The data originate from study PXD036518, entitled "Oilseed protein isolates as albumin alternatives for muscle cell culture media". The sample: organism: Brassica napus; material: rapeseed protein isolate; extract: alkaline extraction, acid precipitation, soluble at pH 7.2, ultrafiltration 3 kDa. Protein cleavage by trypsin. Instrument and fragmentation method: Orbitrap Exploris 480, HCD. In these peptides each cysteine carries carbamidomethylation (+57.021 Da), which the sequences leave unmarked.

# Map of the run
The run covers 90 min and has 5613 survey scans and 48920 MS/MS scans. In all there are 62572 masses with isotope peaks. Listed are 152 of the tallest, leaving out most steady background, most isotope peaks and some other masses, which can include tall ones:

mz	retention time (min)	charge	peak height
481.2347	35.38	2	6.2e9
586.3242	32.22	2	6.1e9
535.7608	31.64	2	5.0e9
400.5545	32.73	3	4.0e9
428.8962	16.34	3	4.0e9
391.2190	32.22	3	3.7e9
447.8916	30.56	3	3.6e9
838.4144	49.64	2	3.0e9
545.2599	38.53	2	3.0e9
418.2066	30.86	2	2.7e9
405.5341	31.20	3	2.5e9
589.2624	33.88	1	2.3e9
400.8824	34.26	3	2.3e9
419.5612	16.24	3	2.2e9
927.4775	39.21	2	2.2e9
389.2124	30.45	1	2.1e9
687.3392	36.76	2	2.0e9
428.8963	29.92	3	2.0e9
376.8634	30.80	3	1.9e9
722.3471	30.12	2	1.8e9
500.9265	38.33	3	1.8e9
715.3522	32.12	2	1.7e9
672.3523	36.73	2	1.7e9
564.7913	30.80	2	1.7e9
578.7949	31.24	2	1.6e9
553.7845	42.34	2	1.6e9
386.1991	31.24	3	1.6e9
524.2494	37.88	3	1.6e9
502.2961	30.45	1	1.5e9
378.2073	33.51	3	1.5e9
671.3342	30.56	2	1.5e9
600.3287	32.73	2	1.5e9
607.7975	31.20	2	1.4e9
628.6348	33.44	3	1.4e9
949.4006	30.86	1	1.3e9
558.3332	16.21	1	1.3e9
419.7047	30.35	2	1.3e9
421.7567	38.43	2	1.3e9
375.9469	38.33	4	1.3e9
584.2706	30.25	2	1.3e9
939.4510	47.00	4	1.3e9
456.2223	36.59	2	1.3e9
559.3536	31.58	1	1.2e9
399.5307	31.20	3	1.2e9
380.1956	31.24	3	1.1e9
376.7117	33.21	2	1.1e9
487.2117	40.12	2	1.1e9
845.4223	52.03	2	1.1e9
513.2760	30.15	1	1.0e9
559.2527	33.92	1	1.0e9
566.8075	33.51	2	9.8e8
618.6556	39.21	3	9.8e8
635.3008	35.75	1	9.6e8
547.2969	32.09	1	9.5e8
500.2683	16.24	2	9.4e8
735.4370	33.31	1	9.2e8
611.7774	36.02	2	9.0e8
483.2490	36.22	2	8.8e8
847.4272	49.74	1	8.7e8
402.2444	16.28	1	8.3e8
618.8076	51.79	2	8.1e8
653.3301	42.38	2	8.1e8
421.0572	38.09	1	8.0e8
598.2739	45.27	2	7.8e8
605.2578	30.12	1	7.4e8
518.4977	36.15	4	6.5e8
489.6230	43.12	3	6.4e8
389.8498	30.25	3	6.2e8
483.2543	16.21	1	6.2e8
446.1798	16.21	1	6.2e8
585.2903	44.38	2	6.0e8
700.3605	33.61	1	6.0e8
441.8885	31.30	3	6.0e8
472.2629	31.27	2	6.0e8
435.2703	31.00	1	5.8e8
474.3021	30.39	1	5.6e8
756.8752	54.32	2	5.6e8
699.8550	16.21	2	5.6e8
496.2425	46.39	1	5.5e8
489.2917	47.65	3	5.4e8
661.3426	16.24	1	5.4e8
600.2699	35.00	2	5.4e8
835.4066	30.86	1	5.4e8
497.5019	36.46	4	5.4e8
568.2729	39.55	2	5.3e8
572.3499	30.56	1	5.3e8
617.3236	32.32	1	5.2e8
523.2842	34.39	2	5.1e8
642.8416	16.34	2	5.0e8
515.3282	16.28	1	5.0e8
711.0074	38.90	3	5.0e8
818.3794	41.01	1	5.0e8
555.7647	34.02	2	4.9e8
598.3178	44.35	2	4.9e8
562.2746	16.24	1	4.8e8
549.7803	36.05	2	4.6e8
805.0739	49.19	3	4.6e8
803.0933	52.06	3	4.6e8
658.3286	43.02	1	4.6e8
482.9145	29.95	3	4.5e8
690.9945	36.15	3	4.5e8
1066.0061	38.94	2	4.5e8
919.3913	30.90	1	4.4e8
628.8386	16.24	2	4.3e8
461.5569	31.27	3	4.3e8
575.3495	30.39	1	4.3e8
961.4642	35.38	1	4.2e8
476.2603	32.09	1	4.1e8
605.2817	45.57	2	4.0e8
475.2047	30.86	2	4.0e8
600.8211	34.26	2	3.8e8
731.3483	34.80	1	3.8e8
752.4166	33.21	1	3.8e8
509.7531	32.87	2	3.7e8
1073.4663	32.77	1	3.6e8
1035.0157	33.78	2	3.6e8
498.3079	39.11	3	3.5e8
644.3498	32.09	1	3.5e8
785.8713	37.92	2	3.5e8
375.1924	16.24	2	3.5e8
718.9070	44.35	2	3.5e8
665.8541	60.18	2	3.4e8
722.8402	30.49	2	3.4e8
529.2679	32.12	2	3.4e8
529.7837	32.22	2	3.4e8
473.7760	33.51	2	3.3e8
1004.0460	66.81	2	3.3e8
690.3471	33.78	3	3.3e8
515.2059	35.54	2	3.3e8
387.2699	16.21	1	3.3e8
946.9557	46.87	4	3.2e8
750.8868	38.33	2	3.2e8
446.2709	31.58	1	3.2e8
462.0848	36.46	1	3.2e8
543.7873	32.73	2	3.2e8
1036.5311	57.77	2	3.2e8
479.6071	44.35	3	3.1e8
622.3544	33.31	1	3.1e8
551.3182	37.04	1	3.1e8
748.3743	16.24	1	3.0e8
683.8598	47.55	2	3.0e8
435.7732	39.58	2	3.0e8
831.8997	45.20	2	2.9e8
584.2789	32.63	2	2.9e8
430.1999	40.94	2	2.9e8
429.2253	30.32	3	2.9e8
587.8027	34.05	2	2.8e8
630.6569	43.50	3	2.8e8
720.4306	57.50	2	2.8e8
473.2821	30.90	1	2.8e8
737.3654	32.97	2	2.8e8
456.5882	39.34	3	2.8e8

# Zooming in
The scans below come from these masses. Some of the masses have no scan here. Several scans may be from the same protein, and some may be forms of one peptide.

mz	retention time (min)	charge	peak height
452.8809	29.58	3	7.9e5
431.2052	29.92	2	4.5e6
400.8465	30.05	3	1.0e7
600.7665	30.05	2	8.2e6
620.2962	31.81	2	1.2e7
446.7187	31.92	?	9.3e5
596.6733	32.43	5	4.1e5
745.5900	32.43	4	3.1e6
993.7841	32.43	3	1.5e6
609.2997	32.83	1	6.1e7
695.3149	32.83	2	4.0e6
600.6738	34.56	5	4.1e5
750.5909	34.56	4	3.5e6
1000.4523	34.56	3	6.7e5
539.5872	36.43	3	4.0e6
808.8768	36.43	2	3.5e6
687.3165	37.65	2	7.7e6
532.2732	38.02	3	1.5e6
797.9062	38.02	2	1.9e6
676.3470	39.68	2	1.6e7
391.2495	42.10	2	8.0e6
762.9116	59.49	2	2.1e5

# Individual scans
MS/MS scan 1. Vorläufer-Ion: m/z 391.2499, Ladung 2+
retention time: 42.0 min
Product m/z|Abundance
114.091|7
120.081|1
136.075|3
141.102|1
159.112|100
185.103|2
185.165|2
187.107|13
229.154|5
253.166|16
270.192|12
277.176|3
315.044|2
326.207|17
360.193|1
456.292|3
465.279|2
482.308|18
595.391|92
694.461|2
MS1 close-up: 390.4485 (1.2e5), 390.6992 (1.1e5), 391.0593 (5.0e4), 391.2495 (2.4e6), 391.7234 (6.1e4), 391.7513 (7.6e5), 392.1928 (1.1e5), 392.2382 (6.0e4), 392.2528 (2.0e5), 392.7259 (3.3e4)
Fragment annotation:
| m/z | ion |
|---|---|
| 185.165 | a2 |
| 270.192 | y2-H2O |
| 465.279 | y4-NH3 |
| 482.308 | y4 |
Leading candidate: LVSPPLR (low)

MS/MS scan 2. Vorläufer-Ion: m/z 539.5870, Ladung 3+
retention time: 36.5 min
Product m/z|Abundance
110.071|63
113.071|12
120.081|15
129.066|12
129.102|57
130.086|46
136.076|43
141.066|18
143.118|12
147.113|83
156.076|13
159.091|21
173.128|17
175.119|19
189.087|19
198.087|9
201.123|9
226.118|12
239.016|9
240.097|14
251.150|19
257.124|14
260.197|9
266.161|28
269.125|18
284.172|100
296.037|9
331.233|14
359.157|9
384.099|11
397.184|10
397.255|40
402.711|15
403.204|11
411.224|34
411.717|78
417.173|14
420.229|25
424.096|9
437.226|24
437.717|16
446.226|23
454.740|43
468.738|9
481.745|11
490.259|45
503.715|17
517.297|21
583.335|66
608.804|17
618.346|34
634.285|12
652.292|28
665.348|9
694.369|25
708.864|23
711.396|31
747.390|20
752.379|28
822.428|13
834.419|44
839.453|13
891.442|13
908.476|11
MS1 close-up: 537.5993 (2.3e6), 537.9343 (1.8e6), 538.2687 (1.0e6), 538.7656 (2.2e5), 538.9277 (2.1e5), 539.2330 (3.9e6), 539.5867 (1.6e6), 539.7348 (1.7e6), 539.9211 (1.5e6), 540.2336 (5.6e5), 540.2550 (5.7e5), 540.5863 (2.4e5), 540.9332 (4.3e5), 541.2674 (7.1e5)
Fragment annotation:
| m/z | ion |
|---|---|
| 129.102 | y1-H2O |
| 130.086 | y1-NH3 |
| 136.076 | imm Y |
| 147.113 | y1 |
| 226.118 | b2-H2O |
| 260.197 | y2 |
| 331.233 | y3 |
| 359.157 | int(TGEA) |
| 517.297 | y5 |
| 618.346 | y6 |
| 634.285 | b6-H2O |
| 652.292 | b6 |
| 747.390 | y7 |
| 834.419 | y8 |
Leading candidate: DKTGSYMSETGEAIK (high)

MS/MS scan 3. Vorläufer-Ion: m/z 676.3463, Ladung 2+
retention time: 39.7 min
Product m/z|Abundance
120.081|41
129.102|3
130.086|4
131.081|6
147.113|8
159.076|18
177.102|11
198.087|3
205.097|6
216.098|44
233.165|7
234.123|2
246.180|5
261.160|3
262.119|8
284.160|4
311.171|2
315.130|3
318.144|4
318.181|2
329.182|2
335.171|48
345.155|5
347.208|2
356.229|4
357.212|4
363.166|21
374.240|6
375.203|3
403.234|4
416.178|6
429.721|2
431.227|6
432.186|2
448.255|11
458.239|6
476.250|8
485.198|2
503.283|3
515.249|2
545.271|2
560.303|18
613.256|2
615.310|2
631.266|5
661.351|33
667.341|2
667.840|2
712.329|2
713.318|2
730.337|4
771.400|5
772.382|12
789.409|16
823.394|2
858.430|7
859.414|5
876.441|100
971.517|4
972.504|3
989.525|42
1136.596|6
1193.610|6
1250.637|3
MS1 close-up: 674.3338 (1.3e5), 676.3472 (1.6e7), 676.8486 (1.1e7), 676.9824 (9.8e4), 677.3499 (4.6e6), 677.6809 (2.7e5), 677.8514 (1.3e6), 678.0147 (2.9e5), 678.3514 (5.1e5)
Fragment annotation:
| m/z | ion |
|---|---|
| 120.081 | imm F |
| 129.102 | y1-H2O |
| 130.086 | y1-NH3 |
| 131.081 | a2 |
| 147.113 | y1 |
| 159.076 | b2 |
| 177.102 | int(GF-CO) |
| 198.087 | b3-H2O |
| 205.097 | int(GF) |
| 216.098 | b3 |
| 233.165 | int(FL-CO) |
| 246.180 | y2 |
| 261.160 | int(FL) |
| 262.119 | int(GGF) |
| 311.171 | int(LSQ-H2O) |
| 315.130 | int(GEQ) |
| 318.181 | int(GFL) |
| 329.182 | int(LSQ) |
| 335.171 | a4 |
| 345.155 | b4-H2O |
| 356.229 | y3-H2O |
| 357.212 | y3-NH3 |
| 363.166 | b4 |
| 374.240 | y3 |
| 375.203 | int(GGFL) |
| 416.178 | int(QTGE) |
| 429.721 | y8-H2O^2 |
| 448.255 | a5 |
| 458.239 | b5-H2O |
| 476.250 | b5 |
| 503.283 | y4 |
| 545.271 | b6-H2O |
| 560.303 | y5 |
| 661.351 | y6 |
| 667.341 | p-H2O^2 |
| 667.840 | p-H2O^2+i |
| 771.400 | y7-H2O |
| 772.382 | y7-NH3 |
| 789.409 | y7 |
| 858.430 | y8-H2O |
| 859.414 | y8-NH3 |
| 876.441 | y8 |
| 971.517 | y9-H2O |
| 972.504 | y9-NH3 |
| 989.525 | y9 |
| 1136.596 | y10 |
| 1193.610 | y11 |
| 1250.637 | y12 |
Leading candidate: TGGFLSQTGEQVK (high)

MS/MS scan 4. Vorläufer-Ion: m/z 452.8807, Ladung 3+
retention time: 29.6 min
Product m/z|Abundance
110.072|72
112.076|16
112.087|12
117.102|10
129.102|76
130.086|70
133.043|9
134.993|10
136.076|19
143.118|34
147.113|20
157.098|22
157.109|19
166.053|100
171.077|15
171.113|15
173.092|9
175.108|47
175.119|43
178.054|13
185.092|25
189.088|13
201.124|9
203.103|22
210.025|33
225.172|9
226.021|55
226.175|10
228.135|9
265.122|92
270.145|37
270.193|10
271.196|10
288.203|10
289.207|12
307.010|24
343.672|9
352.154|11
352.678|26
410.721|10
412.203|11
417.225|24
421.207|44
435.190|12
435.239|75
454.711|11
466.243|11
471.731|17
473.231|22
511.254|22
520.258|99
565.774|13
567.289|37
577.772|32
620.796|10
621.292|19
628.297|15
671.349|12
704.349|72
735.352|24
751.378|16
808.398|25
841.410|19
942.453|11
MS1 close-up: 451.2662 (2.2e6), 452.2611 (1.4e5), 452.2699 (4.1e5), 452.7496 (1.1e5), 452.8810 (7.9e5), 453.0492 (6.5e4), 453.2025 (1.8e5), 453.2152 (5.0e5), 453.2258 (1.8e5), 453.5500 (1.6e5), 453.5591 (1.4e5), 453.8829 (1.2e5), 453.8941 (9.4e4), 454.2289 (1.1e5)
Fragment annotation:
| m/z | ion |
|---|---|
| 110.072 | imm H |
| 112.087 | imm R-NH3 |
| 136.076 | imm Y |
| 157.109 | y1-H2O |
| 175.108 | a2 |
| 175.119 | y1 |
| 185.092 | b2-H2O |
| 203.103 | b2 |
| 343.672 | y5-H2O^2 |
| 352.678 | y5^2 |
| 412.203 | y6-H2O^2 |
| 421.207 | y6^2 |
| 466.243 | y3 |
| 471.731 | y7^2 |
| 511.254 | y8-H2O^2 |
| 520.258 | y8^2 |
| 567.289 | y4 |
| 577.772 | y9^2 |
| 628.297 | y10^2 |
| 704.349 | y5 |
| 841.410 | y6 |
| 942.453 | y7 |
Leading candidate: TTDPTHHTYQR (high)

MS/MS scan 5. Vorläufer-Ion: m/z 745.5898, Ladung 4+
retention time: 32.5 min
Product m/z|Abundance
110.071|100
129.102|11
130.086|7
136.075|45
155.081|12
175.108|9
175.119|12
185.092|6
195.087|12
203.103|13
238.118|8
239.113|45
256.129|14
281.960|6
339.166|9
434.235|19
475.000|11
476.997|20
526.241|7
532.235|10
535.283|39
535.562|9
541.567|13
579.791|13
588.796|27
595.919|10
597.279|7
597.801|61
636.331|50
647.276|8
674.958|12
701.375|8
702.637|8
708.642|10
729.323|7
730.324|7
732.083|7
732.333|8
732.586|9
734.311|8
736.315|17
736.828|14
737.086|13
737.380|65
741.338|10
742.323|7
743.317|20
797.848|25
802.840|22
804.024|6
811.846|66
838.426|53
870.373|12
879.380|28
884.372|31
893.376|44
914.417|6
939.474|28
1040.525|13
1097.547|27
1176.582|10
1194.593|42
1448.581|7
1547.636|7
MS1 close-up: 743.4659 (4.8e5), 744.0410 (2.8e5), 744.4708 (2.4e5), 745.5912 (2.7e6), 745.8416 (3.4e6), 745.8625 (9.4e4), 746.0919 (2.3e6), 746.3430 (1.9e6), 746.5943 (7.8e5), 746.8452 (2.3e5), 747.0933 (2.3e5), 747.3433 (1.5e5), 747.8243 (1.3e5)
Fragment annotation:
| m/z | ion |
|---|---|
| 110.071 | imm H |
| 136.075 | imm Y |
| 155.081 | int(PG) |
| 175.108 | int(TT-CO) |
| 175.119 | y1 |
| 185.092 | int(TT-H2O) |
| 203.103 | int(TT) |
| 238.118 | int(PGT-H2O) |
| 239.113 | b2 |
| 256.129 | int(PGT) |
| 434.235 | y4 |
| 526.241 | b5 |
| 535.283 | y5 |
| 541.567 | b14^3 |
| 588.796 | y12-H2O^2 |
| 595.919 | b15^3 |
| 597.279 | b6 |
| 597.801 | y12^2 |
| 636.331 | y6 |
| 647.276 | b17^3 |
| 734.311 | b13-H2O^2 |
| 737.380 | y7 |
| 741.338 | p-NH3^4 |
| 743.317 | b13^2 |
| 802.840 | b14-H2O^2 |
| 811.846 | b14^2 |
| 838.426 | y8 |
| 884.372 | b15-H2O^2 |
| 893.376 | b15^2 |
| 914.417 | y25^3 |
| 939.474 | y9 |
| 1040.525 | y10 |
| 1097.547 | y11 |
| 1176.582 | y12-H2O |
| 1194.593 | y12 |
Leading candidate: HTVGMATEEEDREHYPGTTTTTTGTTR (high)

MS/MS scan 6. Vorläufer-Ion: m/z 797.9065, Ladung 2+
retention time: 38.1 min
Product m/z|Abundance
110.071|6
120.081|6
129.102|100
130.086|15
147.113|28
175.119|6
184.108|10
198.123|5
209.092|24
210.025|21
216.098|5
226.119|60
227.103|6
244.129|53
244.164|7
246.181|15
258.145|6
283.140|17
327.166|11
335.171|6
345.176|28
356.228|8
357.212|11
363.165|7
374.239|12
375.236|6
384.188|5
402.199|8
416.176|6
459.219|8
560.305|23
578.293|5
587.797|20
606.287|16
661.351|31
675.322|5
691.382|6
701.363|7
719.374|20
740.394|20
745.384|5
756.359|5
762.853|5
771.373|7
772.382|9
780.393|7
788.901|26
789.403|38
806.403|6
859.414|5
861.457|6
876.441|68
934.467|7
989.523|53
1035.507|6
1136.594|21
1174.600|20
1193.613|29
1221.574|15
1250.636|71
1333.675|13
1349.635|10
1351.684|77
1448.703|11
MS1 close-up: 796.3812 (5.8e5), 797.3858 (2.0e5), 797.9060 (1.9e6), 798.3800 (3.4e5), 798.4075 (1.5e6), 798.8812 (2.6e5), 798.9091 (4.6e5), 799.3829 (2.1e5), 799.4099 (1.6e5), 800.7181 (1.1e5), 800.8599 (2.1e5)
Against scan 3, this peptide measures about 243.12 Da heavier. Shared peaks include that scan's y5, y6, y7, y8, y9, y10, y11 and y12. Shifted by that mass: scan 3's b2 to 402.199 (b4 here), b3 to 459.219 (b5 here), b4 to 606.287 (b6 here), b5 to 719.374 (b7 here).
Fragment annotation:
| m/z | ion |
|---|---|
| 120.081 | imm F |
| 129.102 | y1-H2O |
| 130.086 | y1-NH3 |
| 147.113 | y1 |
| 216.098 | int(SQ) |
| 226.119 | b2-H2O |
| 227.103 | b2-NH3 |
| 244.129 | b2 |
| 246.181 | y2 |
| 327.166 | b3-H2O |
| 345.176 | b3 |
| 356.228 | y3-H2O |
| 357.212 | y3-NH3 |
| 363.165 | int(TGGF) |
| 374.239 | y3 |
| 384.188 | b4-H2O |
| 402.199 | b4 |
| 416.176 | int(QTGE) |
| 459.219 | b5 |
| 560.305 | y5 |
| 578.293 | a6 |
| 606.287 | b6 |
| 661.351 | y6 |
| 675.322 | b13^2 |
| 701.363 | b7-H2O |
| 719.374 | b7 |
| 740.394 | y14^2 |
| 772.382 | y7-NH3 |
| 788.901 | p-H2O^2 |
| 789.403 | y7 |
| 806.403 | b8 |
| 859.414 | y8-NH3 |
| 876.441 | y8 |
| 934.467 | b9 |
| 989.523 | y9 |
| 1035.507 | b10 |
| 1136.594 | y10 |
| 1193.613 | y11 |
| 1221.574 | b12 |
| 1250.636 | y12 |
| 1333.675 | y13-H2O |
| 1349.635 | b13 |
| 1351.684 | y13 |
| 1448.703 | b14 |
Leading candidate: DKTGGFLSQTGEQVK (high)

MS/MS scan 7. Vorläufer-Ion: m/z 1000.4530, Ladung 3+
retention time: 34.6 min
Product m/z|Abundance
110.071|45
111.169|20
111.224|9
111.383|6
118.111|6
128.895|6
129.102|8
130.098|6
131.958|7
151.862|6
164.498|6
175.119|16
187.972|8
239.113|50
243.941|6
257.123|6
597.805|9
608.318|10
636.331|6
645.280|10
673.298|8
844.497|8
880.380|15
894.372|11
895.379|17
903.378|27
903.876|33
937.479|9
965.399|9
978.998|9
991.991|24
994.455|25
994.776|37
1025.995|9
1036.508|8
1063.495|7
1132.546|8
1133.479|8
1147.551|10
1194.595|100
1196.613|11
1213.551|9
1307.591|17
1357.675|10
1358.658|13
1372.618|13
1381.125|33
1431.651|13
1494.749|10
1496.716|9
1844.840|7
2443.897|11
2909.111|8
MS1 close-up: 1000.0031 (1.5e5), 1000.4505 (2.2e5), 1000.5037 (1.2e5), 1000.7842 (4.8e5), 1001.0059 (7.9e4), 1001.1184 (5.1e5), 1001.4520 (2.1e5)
Fragment annotation:
| m/z | ion |
|---|---|
| 110.071 | imm H |
| 175.119 | y1 |
| 239.113 | b2 |
| 597.805 | y12^2 |
| 636.331 | y6 |
| 645.280 | b6 |
| 894.372 | b15-H2O^2 |
| 903.378 | b15^2 |
| 903.876 | b15^2+i |
| 994.455 | p-H2O^3 |
| 994.776 | p-NH3^3 |
| 1194.595 | y12 |
| 1213.551 | y22^2 |
| 1307.591 | y24^2 |
| 1357.675 | y13 |
| 1372.618 | y25-NH3^2 |
| 1381.125 | y25^2 |
| 1431.651 | y26^2 |
Leading candidate: HTFGMATEEEDKEHYPGTTTTTTGTTR (fairly high)

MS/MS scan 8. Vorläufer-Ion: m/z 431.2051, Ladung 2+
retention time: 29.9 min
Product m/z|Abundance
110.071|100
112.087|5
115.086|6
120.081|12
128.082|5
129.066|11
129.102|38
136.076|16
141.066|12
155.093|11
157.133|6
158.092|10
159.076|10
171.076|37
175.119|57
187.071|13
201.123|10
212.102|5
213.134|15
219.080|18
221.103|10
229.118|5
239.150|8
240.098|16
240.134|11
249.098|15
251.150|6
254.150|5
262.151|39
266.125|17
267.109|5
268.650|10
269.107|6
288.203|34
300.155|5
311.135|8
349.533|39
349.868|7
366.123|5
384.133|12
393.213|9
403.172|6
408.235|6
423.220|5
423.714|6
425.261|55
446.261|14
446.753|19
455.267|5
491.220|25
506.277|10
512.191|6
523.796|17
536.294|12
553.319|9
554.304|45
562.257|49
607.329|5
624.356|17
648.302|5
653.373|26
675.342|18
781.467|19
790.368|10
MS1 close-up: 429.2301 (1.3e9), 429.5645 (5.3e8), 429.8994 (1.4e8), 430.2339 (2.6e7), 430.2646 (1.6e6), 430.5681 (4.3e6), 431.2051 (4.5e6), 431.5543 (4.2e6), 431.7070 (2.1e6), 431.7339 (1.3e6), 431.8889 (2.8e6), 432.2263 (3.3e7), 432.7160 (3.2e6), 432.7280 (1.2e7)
Fragment annotation:
| m/z | ion |
|---|---|
| 112.087 | imm R-NH3 |
| 158.092 | y1-NH3 |
| 159.076 | a2 |
| 175.119 | y1 |
| 187.071 | b2 |
| 262.151 | y2 |
| 300.155 | b3 |
| 491.220 | y4 |
| 562.257 | y5 |
| 675.342 | y6 |
| 790.368 | y7 |
Leading candidate: ADLANDSR (high)

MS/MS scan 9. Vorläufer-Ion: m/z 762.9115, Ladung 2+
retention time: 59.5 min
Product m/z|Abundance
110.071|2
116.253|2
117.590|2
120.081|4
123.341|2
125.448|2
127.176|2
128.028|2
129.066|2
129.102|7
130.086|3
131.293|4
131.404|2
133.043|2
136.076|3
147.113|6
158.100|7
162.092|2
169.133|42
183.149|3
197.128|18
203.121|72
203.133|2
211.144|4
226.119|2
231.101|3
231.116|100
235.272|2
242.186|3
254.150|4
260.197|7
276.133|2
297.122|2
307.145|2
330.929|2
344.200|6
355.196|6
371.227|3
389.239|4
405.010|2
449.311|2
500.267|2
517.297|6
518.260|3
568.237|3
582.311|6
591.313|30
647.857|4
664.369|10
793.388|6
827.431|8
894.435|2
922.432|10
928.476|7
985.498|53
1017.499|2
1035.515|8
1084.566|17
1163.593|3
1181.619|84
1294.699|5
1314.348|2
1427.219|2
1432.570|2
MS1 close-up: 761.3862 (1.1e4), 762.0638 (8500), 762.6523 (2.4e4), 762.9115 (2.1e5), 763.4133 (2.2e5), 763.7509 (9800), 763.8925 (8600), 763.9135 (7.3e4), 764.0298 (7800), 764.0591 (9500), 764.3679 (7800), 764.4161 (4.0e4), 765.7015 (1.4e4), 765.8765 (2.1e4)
Fragment annotation:
| m/z | ion |
|---|---|
| 120.081 | imm F |
| 129.102 | y1-H2O |
| 130.086 | y1-NH3 |
| 136.076 | imm Y |
| 147.113 | y1 |
| 169.133 | int(PV-CO) |
| 183.149 | int(IP-CO) |
| 197.128 | int(PV) |
| 203.121 | a2 |
| 211.144 | int(IP) |
| 231.116 | b2 |
| 242.186 | y2-H2O |
| 254.150 | int(PVG) |
| 260.197 | y2 |
| 276.133 | int(FQ) |
| 344.200 | b3 |
| 355.196 | int(PVGT) |
| 371.227 | y3-H2O |
| 389.239 | y3 |
| 500.267 | y4-NH3 |
| 517.297 | y4 |
| 518.260 | int(FQEL) |
| 568.237 | int(YFQE) |
| 582.311 | y10-H2O^2 |
| 591.313 | y10^2 |
| 647.857 | y11^2 |
| 664.369 | y5 |
| 827.431 | y6 |
| 928.476 | y7 |
| 985.498 | y8 |
| 1084.566 | y9 |
| 1181.619 | y10 |
| 1294.699 | y11 |
Leading candidate: MVIPVGTYFQELK (high)

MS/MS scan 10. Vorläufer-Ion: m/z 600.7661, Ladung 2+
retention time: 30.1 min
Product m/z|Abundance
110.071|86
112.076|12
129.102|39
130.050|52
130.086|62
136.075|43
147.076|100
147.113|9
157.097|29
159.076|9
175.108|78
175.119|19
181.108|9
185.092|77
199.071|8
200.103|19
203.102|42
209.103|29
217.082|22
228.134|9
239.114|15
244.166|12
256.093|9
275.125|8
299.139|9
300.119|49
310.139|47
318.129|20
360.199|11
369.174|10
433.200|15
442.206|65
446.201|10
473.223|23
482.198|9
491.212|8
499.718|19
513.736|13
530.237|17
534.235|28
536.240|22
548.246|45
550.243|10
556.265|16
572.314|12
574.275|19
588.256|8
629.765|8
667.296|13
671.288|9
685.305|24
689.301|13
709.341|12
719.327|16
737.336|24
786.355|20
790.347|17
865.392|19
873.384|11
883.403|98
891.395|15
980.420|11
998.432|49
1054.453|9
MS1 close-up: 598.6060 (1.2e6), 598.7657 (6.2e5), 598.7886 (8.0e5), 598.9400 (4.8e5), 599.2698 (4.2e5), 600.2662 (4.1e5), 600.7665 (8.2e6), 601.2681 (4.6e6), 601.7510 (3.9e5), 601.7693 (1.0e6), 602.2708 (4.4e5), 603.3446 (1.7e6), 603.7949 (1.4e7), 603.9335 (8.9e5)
Relative to scan 4, the neutral mass is about 156.10 Da lighter. Shared peaks include that scan's b2. Moved by the same mass, divided by the ion's charge: scan 4's y3 to 310.139 (y2 here), y5 to 548.246 (y4 here), y6 to 685.305 (y5 here), y7 to 786.355 (y6 here), y8^2 to 442.206 (y7^2 here).
Fragment annotation:
| m/z | ion |
|---|---|
| 110.071 | imm H |
| 130.050 | y1-NH3 |
| 136.075 | imm Y |
| 147.076 | y1 |
| 175.108 | a2 |
| 185.092 | b2-H2O |
| 199.071 | int(TD-H2O) |
| 203.102 | b2 |
| 217.082 | int(TD) |
| 239.114 | int(TH) |
| 275.125 | int(HH) |
| 300.119 | b3-H2O |
| 310.139 | y2 |
| 318.129 | b3 |
| 433.200 | y7-H2O^2 |
| 442.206 | y7^2 |
| 446.201 | b8^2 |
| 473.223 | int(PTHH) |
| 499.718 | y8^2 |
| 530.237 | y4-H2O |
| 548.246 | y4 |
| 550.243 | y9^2 |
| 574.275 | int(PTHHT) |
| 667.296 | y5-H2O |
| 685.305 | y5 |
| 737.336 | int(PTHHTY) |
| 786.355 | y6 |
| 790.347 | b7 |
| 865.392 | y7-H2O |
| 873.384 | b8-H2O |
| 883.403 | y7 |
| 891.395 | b8 |
| 980.420 | y8-H2O |
| 998.432 | y8 |
| 1054.453 | b9 |
Leading candidate: TTDPTHHTYQ (high)

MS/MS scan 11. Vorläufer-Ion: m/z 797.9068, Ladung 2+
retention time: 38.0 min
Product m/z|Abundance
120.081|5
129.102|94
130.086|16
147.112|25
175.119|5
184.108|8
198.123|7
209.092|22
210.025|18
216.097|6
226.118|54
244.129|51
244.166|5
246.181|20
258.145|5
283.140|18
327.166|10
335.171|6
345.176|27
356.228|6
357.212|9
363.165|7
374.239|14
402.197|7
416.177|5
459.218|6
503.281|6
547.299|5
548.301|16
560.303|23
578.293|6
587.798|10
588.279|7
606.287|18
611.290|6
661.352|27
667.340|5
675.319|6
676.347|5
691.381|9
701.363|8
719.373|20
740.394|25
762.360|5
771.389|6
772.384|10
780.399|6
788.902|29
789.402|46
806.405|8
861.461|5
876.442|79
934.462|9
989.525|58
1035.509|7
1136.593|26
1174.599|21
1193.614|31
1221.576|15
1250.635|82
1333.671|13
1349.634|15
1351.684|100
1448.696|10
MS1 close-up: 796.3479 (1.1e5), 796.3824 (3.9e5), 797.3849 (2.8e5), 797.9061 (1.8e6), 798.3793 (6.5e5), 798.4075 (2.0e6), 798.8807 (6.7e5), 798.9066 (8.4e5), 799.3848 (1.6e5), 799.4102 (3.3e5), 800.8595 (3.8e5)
The same precursor as scan 6 and at about the same time. The peaks in common include that scan's y7, y8, y9, y10, y11, y12, y13 and y14^2.
Fragment annotation:
| m/z | ion |
|---|---|
| 120.081 | imm F |
| 129.102 | y1-H2O |
| 130.086 | y1-NH3 |
| 147.112 | y1 |
| 216.097 | int(SQ) |
| 226.118 | b2-H2O |
| 244.129 | b2 |
| 246.181 | y2 |
| 327.166 | b3-H2O |
| 345.176 | b3 |
| 356.228 | y3-H2O |
| 357.212 | y3-NH3 |
| 363.165 | int(TGGF) |
| 374.239 | y3 |
| 402.197 | b4 |
| 416.177 | int(QTGE) |
| 459.218 | b5 |
| 503.281 | y4 |
| 560.303 | y5 |
| 578.293 | a6 |
| 588.279 | b6-H2O |
| 606.287 | b6 |
| 611.290 | b12^2 |
| 661.352 | y6 |
| 667.340 | y13-H2O^2 |
| 675.319 | b13^2 |
| 676.347 | y13^2 |
| 691.381 | a7 |
| 701.363 | b7-H2O |
| 719.373 | b7 |
| 740.394 | y14^2 |
| 772.384 | y7-NH3 |
| 788.902 | p-H2O^2 |
| 789.402 | y7 |
| 806.405 | b8 |
| 876.442 | y8 |
| 934.462 | b9 |
| 989.525 | y9 |
| 1035.509 | b10 |
| 1136.593 | y10 |
| 1193.614 | y11 |
| 1221.576 | b12 |
| 1250.635 | y12 |
| 1333.671 | y13-H2O |
| 1349.634 | b13 |
| 1351.684 | y13 |
| 1448.696 | b14 |
Leading candidate: DKTGGFLSQTGEQVK (high)

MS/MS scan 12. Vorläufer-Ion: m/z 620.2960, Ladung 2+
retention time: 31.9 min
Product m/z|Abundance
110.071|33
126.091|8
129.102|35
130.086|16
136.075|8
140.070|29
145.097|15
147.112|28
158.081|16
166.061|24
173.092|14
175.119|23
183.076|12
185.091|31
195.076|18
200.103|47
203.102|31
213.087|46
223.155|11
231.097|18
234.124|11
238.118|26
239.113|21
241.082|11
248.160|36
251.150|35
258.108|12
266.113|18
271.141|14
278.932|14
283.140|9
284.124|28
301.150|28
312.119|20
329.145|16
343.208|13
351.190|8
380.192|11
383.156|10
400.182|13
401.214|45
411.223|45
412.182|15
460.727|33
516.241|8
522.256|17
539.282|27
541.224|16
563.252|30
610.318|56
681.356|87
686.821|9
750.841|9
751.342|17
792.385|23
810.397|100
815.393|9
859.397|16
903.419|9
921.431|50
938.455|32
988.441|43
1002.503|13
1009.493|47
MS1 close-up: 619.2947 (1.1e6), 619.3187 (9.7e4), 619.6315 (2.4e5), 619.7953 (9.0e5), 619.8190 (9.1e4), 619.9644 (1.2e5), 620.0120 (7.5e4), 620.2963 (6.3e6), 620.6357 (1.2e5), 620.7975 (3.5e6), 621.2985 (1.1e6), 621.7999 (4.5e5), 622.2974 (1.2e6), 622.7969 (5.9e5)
Fragment annotation:
| m/z | ion |
|---|---|
| 129.102 | y1-H2O |
| 130.086 | y1-NH3 |
| 136.075 | imm Y |
| 145.097 | int(TA-CO) |
| 147.112 | y1 |
| 173.092 | int(TA) |
| 200.103 | int(AQ) |
| 203.102 | a2 |
| 213.087 | b2-H2O |
| 231.097 | b2 |
| 248.160 | y2 |
| 258.108 | int(QE) |
| 271.141 | int(AAQ) |
| 283.140 | int(TAQ-H2O) |
| 284.124 | b3-H2O |
| 301.150 | int(TAQ) |
| 329.145 | int(AQE) |
| 400.182 | int(AQEA) |
| 411.223 | y3 |
| 412.182 | b4-H2O |
| 460.727 | y8-H2O^2 |
| 522.256 | y4-NH3 |
| 539.282 | y4 |
| 541.224 | b5-H2O |
| 610.318 | y5 |
| 681.356 | y6 |
| 792.385 | y7-H2O |
| 810.397 | y7 |
| 921.431 | y8-NH3 |
| 938.455 | y8 |
| 1009.493 | y9 |
Leading candidate: ETAQEAAQYTK (high)

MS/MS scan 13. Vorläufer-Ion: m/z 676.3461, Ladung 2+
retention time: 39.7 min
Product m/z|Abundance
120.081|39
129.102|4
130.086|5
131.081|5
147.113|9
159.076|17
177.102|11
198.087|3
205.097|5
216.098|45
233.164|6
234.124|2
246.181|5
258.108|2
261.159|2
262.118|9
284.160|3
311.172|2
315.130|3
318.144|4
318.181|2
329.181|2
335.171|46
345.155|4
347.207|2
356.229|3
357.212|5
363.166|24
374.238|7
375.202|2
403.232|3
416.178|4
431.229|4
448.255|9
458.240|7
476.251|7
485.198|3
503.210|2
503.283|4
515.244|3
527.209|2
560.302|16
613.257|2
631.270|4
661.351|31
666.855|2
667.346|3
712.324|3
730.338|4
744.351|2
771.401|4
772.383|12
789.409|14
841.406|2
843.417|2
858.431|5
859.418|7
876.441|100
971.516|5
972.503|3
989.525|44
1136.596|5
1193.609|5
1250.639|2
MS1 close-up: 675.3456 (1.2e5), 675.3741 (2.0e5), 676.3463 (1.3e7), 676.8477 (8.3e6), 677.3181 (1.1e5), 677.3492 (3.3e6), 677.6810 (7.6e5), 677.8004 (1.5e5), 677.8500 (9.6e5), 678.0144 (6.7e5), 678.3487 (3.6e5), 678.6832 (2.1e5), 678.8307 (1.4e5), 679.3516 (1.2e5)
The same precursor as scan 3 and at about the same time. The peaks in common include that scan's y5, y6, y7, y8, y9, y10, y11 and y12.
Fragment annotation:
| m/z | ion |
|---|---|
| 120.081 | imm F |
| 129.102 | y1-H2O |
| 130.086 | y1-NH3 |
| 131.081 | a2 |
| 147.113 | y1 |
| 159.076 | b2 |
| 177.102 | int(GF-CO) |
| 198.087 | b3-H2O |
| 205.097 | int(GF) |
| 216.098 | b3 |
| 233.164 | int(FL-CO) |
| 246.181 | y2 |
| 258.108 | int(EQ) |
| 261.159 | int(FL) |
| 262.118 | int(GGF) |
| 311.172 | int(LSQ-H2O) |
| 315.130 | int(GEQ) |
| 318.181 | int(GFL) |
| 329.181 | int(LSQ) |
| 335.171 | a4 |
| 345.155 | b4-H2O |
| 356.229 | y3-H2O |
| 357.212 | y3-NH3 |
| 363.166 | b4 |
| 374.238 | y3 |
| 375.202 | int(GGFL) |
| 416.178 | int(QTGE) |
| 448.255 | a5 |
| 458.240 | b5-H2O |
| 476.251 | b5 |
| 503.283 | y4 |
| 560.302 | y5 |
| 661.351 | y6 |
| 667.346 | p-H2O^2 |
| 771.401 | y7-H2O |
| 772.383 | y7-NH3 |
| 789.409 | y7 |
| 858.431 | y8-H2O |
| 859.418 | y8-NH3 |
| 876.441 | y8 |
| 971.516 | y9-H2O |
| 972.503 | y9-NH3 |
| 989.525 | y9 |
| 1136.596 | y10 |
| 1193.609 | y11 |
| 1250.639 | y12 |
Leading candidate: TGGFLSQTGEQVK (high)

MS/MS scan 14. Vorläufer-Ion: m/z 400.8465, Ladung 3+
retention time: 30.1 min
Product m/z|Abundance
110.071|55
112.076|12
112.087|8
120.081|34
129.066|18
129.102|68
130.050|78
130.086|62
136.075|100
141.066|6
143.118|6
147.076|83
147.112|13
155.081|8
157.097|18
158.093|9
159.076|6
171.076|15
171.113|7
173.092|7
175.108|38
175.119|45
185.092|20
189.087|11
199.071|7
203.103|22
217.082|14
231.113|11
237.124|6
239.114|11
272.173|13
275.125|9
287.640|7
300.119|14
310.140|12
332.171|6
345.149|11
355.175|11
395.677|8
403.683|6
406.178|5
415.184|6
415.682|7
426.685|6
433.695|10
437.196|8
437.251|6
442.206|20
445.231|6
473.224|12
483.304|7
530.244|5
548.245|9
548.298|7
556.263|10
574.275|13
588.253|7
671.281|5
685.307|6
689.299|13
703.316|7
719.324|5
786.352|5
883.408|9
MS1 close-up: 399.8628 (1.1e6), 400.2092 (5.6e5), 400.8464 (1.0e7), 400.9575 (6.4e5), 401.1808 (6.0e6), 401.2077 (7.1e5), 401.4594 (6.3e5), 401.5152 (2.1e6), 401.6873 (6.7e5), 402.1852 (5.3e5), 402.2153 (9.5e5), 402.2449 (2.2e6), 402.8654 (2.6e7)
The same neutral mass as scan 10, at another charge and at about the same time. Shared peaks include that scan's b2, y1, y2, y4, y5, y6, y7 and y7^2.
Fragment annotation:
| m/z | ion |
|---|---|
| 110.071 | imm H |
| 129.066 | y1-H2O |
| 130.050 | y1-NH3 |
| 136.075 | imm Y |
| 147.076 | y1 |
| 175.108 | a2 |
| 185.092 | b2-H2O |
| 189.087 | int(TD-CO) |
| 199.071 | int(TD-H2O) |
| 203.103 | b2 |
| 217.082 | int(TD) |
| 239.114 | int(TH) |
| 275.125 | int(HH) |
| 300.119 | b3-H2O |
| 310.140 | y2 |
| 395.677 | b7^2 |
| 415.184 | b4 |
| 433.695 | y7-NH3^2 |
| 437.196 | b8-H2O^2 |
| 442.206 | y7^2 |
| 473.224 | int(PTHH) |
| 548.245 | y4 |
| 574.275 | int(PTHHT) |
| 685.307 | y5 |
| 786.352 | y6 |
| 883.408 | y7 |
Leading candidate: TTDPTHHTYQ (high)

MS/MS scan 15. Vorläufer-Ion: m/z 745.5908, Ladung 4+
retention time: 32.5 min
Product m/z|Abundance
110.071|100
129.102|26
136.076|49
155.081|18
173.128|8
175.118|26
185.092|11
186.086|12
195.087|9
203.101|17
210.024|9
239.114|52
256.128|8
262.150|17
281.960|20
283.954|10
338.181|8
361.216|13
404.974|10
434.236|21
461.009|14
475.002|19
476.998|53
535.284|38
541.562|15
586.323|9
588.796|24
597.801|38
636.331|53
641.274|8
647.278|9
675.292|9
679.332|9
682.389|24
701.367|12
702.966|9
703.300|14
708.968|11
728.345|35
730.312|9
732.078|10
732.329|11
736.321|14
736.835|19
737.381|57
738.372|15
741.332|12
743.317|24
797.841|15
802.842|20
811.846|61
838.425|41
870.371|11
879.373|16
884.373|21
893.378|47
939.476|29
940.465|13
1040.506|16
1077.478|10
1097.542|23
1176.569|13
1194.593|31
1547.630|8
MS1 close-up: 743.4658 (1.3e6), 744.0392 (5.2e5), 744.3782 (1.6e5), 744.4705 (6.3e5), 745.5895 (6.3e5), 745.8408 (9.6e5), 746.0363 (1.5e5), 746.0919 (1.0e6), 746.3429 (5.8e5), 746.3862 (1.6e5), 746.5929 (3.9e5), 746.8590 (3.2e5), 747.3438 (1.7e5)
The same precursor as scan 5 and at about the same time. Recurring here: that scan's y5, y6, y7, y8, y9, y11, y12 and y12^2.
Fragment annotation:
| m/z | ion |
|---|---|
| 110.071 | imm H |
| 136.076 | imm Y |
| 155.081 | int(PG) |
| 175.118 | y1 |
| 185.092 | int(TT-H2O) |
| 203.101 | int(TT) |
| 239.114 | b2 |
| 256.128 | int(PGT) |
| 338.181 | b3 |
| 434.236 | y4 |
| 535.284 | y5 |
| 541.562 | b14^3 |
| 588.796 | y12-H2O^2 |
| 597.801 | y12^2 |
| 636.331 | y6 |
| 647.278 | b17^3 |
| 679.332 | y13^2 |
| 737.381 | y7 |
| 741.332 | p-NH3^4 |
| 743.317 | b13^2 |
| 802.842 | b14-H2O^2 |
| 811.846 | b14^2 |
| 838.425 | y8 |
| 884.373 | b15-H2O^2 |
| 893.378 | b15^2 |
| 939.476 | y9 |
| 1097.542 | y11 |
| 1194.593 | y12 |
Leading candidate: HTVGMATEEEDREHYPGTTTTTTGTTR (high)

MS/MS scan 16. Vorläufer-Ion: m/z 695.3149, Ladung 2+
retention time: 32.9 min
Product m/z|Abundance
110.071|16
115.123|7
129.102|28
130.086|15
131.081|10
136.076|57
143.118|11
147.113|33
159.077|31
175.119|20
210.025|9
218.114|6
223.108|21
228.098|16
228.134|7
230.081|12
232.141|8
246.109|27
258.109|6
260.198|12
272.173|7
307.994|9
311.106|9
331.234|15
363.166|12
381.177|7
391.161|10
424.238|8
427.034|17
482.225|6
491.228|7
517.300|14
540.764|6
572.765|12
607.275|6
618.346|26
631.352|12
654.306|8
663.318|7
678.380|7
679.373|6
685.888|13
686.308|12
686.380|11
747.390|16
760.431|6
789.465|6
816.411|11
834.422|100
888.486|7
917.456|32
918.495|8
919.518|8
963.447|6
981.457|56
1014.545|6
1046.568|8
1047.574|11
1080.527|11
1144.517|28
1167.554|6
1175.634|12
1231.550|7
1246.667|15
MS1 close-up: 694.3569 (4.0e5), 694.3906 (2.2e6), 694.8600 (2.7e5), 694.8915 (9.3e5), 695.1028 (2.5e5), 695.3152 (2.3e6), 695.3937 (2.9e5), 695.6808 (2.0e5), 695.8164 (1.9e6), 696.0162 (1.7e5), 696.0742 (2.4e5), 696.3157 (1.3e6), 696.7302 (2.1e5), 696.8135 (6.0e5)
Against scan 2, the neutral mass is about 227.12 Da lighter. Recurring here: scan 2's y1, y2, y3, y5, y6, y7 and y8.
Fragment annotation:
| m/z | ion |
|---|---|
| 129.102 | y1-H2O |
| 130.086 | y1-NH3 |
| 131.081 | a2 |
| 136.076 | imm Y |
| 147.113 | y1 |
| 159.077 | b2 |
| 218.114 | a3 |
| 228.098 | b3-H2O |
| 246.109 | b3 |
| 258.109 | int(GEA) |
| 260.198 | y2 |
| 311.106 | int(YM(+15.99)) |
| 331.234 | y3 |
| 391.161 | b4-H2O |
| 482.225 | y9-H2O^2 |
| 491.228 | y9^2 |
| 517.300 | y5 |
| 540.764 | y10-CH4SO^2 |
| 572.765 | y10^2 |
| 607.275 | y11-H2O^2 |
| 618.346 | y6 |
| 663.318 | p-CH4SO^2 |
| 686.308 | p-H2O^2 |
| 747.390 | y7 |
| 816.411 | y8-H2O |
| 834.422 | y8 |
| 917.456 | y9-CH4SO |
| 963.447 | y9-H2O |
| 981.457 | y9 |
| 1080.527 | y10-CH4SO |
| 1144.517 | y10 |
| 1167.554 | y11-CH4SO |
| 1231.550 | y11 |
Leading candidate: TGSYM(+15.99)SETGEAIK (high)

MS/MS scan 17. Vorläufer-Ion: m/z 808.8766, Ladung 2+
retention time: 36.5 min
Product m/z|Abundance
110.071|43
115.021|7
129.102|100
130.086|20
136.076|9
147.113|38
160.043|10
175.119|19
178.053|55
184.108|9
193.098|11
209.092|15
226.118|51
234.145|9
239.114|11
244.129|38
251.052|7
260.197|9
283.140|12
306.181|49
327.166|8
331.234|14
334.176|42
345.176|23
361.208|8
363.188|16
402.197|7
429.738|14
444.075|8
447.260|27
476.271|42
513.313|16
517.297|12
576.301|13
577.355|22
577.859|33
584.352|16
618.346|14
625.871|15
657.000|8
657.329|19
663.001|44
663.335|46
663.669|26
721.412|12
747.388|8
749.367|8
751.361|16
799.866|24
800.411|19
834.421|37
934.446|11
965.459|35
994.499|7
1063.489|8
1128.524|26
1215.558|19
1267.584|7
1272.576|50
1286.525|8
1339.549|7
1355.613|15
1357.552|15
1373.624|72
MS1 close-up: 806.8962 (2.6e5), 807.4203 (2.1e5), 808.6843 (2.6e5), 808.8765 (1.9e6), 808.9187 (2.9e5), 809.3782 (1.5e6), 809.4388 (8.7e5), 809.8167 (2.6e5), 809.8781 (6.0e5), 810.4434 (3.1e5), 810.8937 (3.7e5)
The same neutral mass as scan 2, at another charge and at about the same time. The peaks in common include scan 2's y1, y2, y3, y5, y6, y7 and y8.
Fragment annotation:
| m/z | ion |
|---|---|
| 129.102 | y1-H2O |
| 130.086 | y1-NH3 |
| 136.076 | imm Y |
| 147.113 | y1 |
| 226.118 | b2-H2O |
| 244.129 | b2 |
| 260.197 | y2 |
| 327.166 | b3-H2O |
| 331.234 | y3 |
| 345.176 | b3 |
| 402.197 | b4 |
| 517.297 | y5 |
| 618.346 | y6 |
| 747.388 | y7 |
| 751.361 | y14^2 |
| 799.866 | p-H2O^2 |
| 834.421 | y8 |
| 965.459 | y9 |
| 1128.524 | y10 |
| 1215.558 | y11 |
| 1272.576 | y12 |
| 1286.525 | b12 |
| 1339.549 | b13-H2O |
| 1355.613 | y13-H2O |
| 1357.552 | b13 |
| 1373.624 | y13 |
Leading candidate: DKTGSYMSETGEAIK (high)

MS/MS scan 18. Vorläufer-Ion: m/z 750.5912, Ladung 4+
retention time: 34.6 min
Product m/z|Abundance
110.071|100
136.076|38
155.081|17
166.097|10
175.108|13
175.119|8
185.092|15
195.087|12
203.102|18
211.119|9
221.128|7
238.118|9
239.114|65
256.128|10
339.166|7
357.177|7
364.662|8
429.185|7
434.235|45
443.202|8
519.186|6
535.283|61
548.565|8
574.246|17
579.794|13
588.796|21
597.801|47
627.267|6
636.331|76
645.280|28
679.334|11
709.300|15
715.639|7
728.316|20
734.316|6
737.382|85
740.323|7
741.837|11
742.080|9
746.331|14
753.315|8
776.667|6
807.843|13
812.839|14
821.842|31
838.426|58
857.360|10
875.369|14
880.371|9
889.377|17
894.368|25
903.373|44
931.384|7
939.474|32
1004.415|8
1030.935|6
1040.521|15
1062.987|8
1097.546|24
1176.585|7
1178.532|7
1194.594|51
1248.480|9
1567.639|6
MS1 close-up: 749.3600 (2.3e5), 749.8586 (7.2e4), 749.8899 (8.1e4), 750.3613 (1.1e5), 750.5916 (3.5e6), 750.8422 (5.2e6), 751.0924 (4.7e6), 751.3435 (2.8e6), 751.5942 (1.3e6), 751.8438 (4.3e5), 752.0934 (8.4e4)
The same neutral mass as scan 7, at another charge and at about the same time. Recurring here: scan 7's b2, b6, b15^2, y1, y6, y12 and y12^2.
Fragment annotation:
| m/z | ion |
|---|---|
| 110.071 | imm H |
| 136.076 | imm Y |
| 155.081 | int(PG) |
| 175.108 | int(TT-CO) |
| 175.119 | y1 |
| 185.092 | int(TT-H2O) |
| 203.102 | int(TT) |
| 211.119 | a2 |
| 238.118 | int(PGT-H2O) |
| 239.114 | b2 |
| 256.128 | int(PGT) |
| 357.177 | int(PGTT) |
| 364.662 | b7-H2O^2 |
| 429.185 | b8-H2O^2 |
| 434.235 | y4 |
| 443.202 | b4 |
| 535.283 | y5 |
| 574.246 | b5 |
| 588.796 | y12-H2O^2 |
| 597.801 | y12^2 |
| 627.267 | b6-H2O |
| 636.331 | y6 |
| 645.280 | b6 |
| 679.334 | y13^2 |
| 728.316 | b7-H2O |
| 737.382 | y7 |
| 746.331 | b7 |
| 753.315 | b13^2 |
| 812.839 | b14-H2O^2 |
| 821.842 | b14^2 |
| 838.426 | y8 |
| 857.360 | b8-H2O |
| 875.369 | b8 |
| 894.368 | b15-H2O^2 |
| 903.373 | b15^2 |
| 939.474 | y9 |
| 1004.415 | b9 |
| 1030.935 | b18^2 |
| 1040.521 | y10 |
| 1062.987 | y19^2 |
| 1097.546 | y11 |
| 1176.585 | y12-H2O |
| 1194.594 | y12 |
| 1248.480 | b11 |
Leading candidate: HTFGMATEEEDKEHYPGTTTTTTGTTR (high)

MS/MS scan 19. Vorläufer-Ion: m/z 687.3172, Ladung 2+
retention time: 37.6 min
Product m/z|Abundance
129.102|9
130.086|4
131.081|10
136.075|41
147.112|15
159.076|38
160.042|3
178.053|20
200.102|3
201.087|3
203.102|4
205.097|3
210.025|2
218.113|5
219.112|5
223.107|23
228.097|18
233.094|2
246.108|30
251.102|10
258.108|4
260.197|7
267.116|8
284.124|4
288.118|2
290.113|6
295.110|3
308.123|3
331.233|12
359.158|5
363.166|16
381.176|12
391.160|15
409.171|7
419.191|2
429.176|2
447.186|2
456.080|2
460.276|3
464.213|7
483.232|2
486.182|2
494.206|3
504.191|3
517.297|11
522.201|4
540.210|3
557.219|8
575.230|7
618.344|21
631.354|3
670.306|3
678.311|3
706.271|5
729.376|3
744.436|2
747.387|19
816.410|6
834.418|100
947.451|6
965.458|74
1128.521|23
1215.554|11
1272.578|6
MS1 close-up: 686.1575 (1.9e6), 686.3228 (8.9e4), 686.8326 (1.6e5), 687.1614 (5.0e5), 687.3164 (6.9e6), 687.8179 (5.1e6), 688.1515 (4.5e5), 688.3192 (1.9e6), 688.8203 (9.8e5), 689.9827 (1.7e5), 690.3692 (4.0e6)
Relative to scan 16, the neutral mass is about 16.00 Da lighter. The peaks in common include scan 16's b3, y1, y2, y3, y5, y6, y7 and y8. Moved by the same mass, divided by the ion's charge: that scan's y9 to 965.458, y9^2 to 483.232, y10 to 1128.521, y11 to 1215.554.
Fragment annotation:
| m/z | ion |
|---|---|
| 129.102 | y1-H2O |
| 130.086 | y1-NH3 |
| 131.081 | a2 |
| 136.075 | imm Y |
| 147.112 | y1 |
| 159.076 | b2 |
| 201.087 | int(EA) |
| 218.113 | a3 |
| 223.107 | int(SY-CO) |
| 228.097 | b3-H2O |
| 246.108 | b3 |
| 251.102 | int(SY) |
| 258.108 | int(GEA) |
| 260.197 | y2 |
| 267.116 | int(YM-CO) |
| 288.118 | int(ETG) |
| 290.113 | int(GSY-H2O) |
| 295.110 | int(YM) |
| 308.123 | int(GSY) |
| 331.233 | y3 |
| 359.158 | int(TGEA) |
| 381.176 | a4 |
| 391.160 | b4-H2O |
| 409.171 | b4 |
| 460.276 | y4 |
| 483.232 | y9^2 |
| 517.297 | y5 |
| 522.201 | b5-H2O |
| 540.210 | b5 |
| 618.344 | y6 |
| 678.311 | p-H2O^2 |
| 729.376 | y7-H2O |
| 747.387 | y7 |
| 816.410 | y8-H2O |
| 834.418 | y8 |
| 947.451 | y9-H2O |
| 965.458 | y9 |
| 1128.521 | y10 |
| 1215.554 | y11 |
| 1272.578 | y12 |
Leading candidate: TGSYMSETGEAIK (high)

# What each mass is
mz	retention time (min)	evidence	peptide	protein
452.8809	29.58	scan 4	TTDPTHHTYQR	hypothetical protein (A0A078GUE0)
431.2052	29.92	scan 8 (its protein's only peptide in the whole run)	ADLANDSR	hypothetical protein (A0A816KHR1) (rests on one peptide)
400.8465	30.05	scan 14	TTDPTHHTYQ	hypothetical protein (A0A078GUE0)
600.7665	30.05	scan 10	TTDPTHHTYQ	hypothetical protein (A0A078GUE0)
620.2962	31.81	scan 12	ETAQEAAQYTK	hypothetical protein (A0A078GUE0)
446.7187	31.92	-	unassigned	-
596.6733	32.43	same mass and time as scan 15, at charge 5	HTVGMATEEEDREHYPGTTTTTTGTTR	hypothetical protein (A0A078GUE0)
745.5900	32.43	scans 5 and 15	HTVGMATEEEDREHYPGTTTTTTGTTR	hypothetical protein (A0A078GUE0)
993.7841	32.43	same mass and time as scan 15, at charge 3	HTVGMATEEEDREHYPGTTTTTTGTTR	hypothetical protein (A0A078GUE0)
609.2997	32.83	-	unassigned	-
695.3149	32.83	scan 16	TGSYM(+15.99)SETGEAIK	hypothetical protein (A0A078GUE0)
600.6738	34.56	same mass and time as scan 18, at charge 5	HTFGMATEEEDKEHYPGTTTTTTGTTR	a variant or close relative of hypothetical protein (A0A078GUE0)
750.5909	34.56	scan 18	HTFGMATEEEDKEHYPGTTTTTTGTTR	a variant or close relative of hypothetical protein (A0A078GUE0)
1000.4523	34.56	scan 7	HTFGMATEEEDKEHYPGTTTTTTGTTR	a variant or close relative of hypothetical protein (A0A078GUE0)
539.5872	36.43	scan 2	DKTGSYMSETGEAIK	hypothetical protein (A0A078GUE0)
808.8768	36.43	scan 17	DKTGSYMSETGEAIK	hypothetical protein (A0A078GUE0)
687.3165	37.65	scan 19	TGSYMSETGEAIK	hypothetical protein (A0A078GUE0)
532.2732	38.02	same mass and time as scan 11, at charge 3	DKTGGFLSQTGEQVK	hypothetical protein (A0A078GUE0)
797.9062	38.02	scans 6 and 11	DKTGGFLSQTGEQVK	hypothetical protein (A0A078GUE0)
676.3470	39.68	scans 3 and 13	TGGFLSQTGEQVK	hypothetical protein (A0A078GUE0)
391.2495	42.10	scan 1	LVSPPLR (uncertain)	hypothetical protein (A0A816QWN7), if the peptide is right
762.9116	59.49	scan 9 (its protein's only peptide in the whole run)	MVIPVGTYFQELK	Protein-L-isoaspartate O-methyltransferase (A0ABQ8DVD0) (rests on one peptide)

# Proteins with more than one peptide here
- Scans 2, 3, 4, 5, 6, 7, 10, 11, 12, 13, 14, 15, 16, 17, 18 and 19: 9 peptides of hypothetical protein (BnaC05g37670D, A0A078GUE0) or of its close relatives.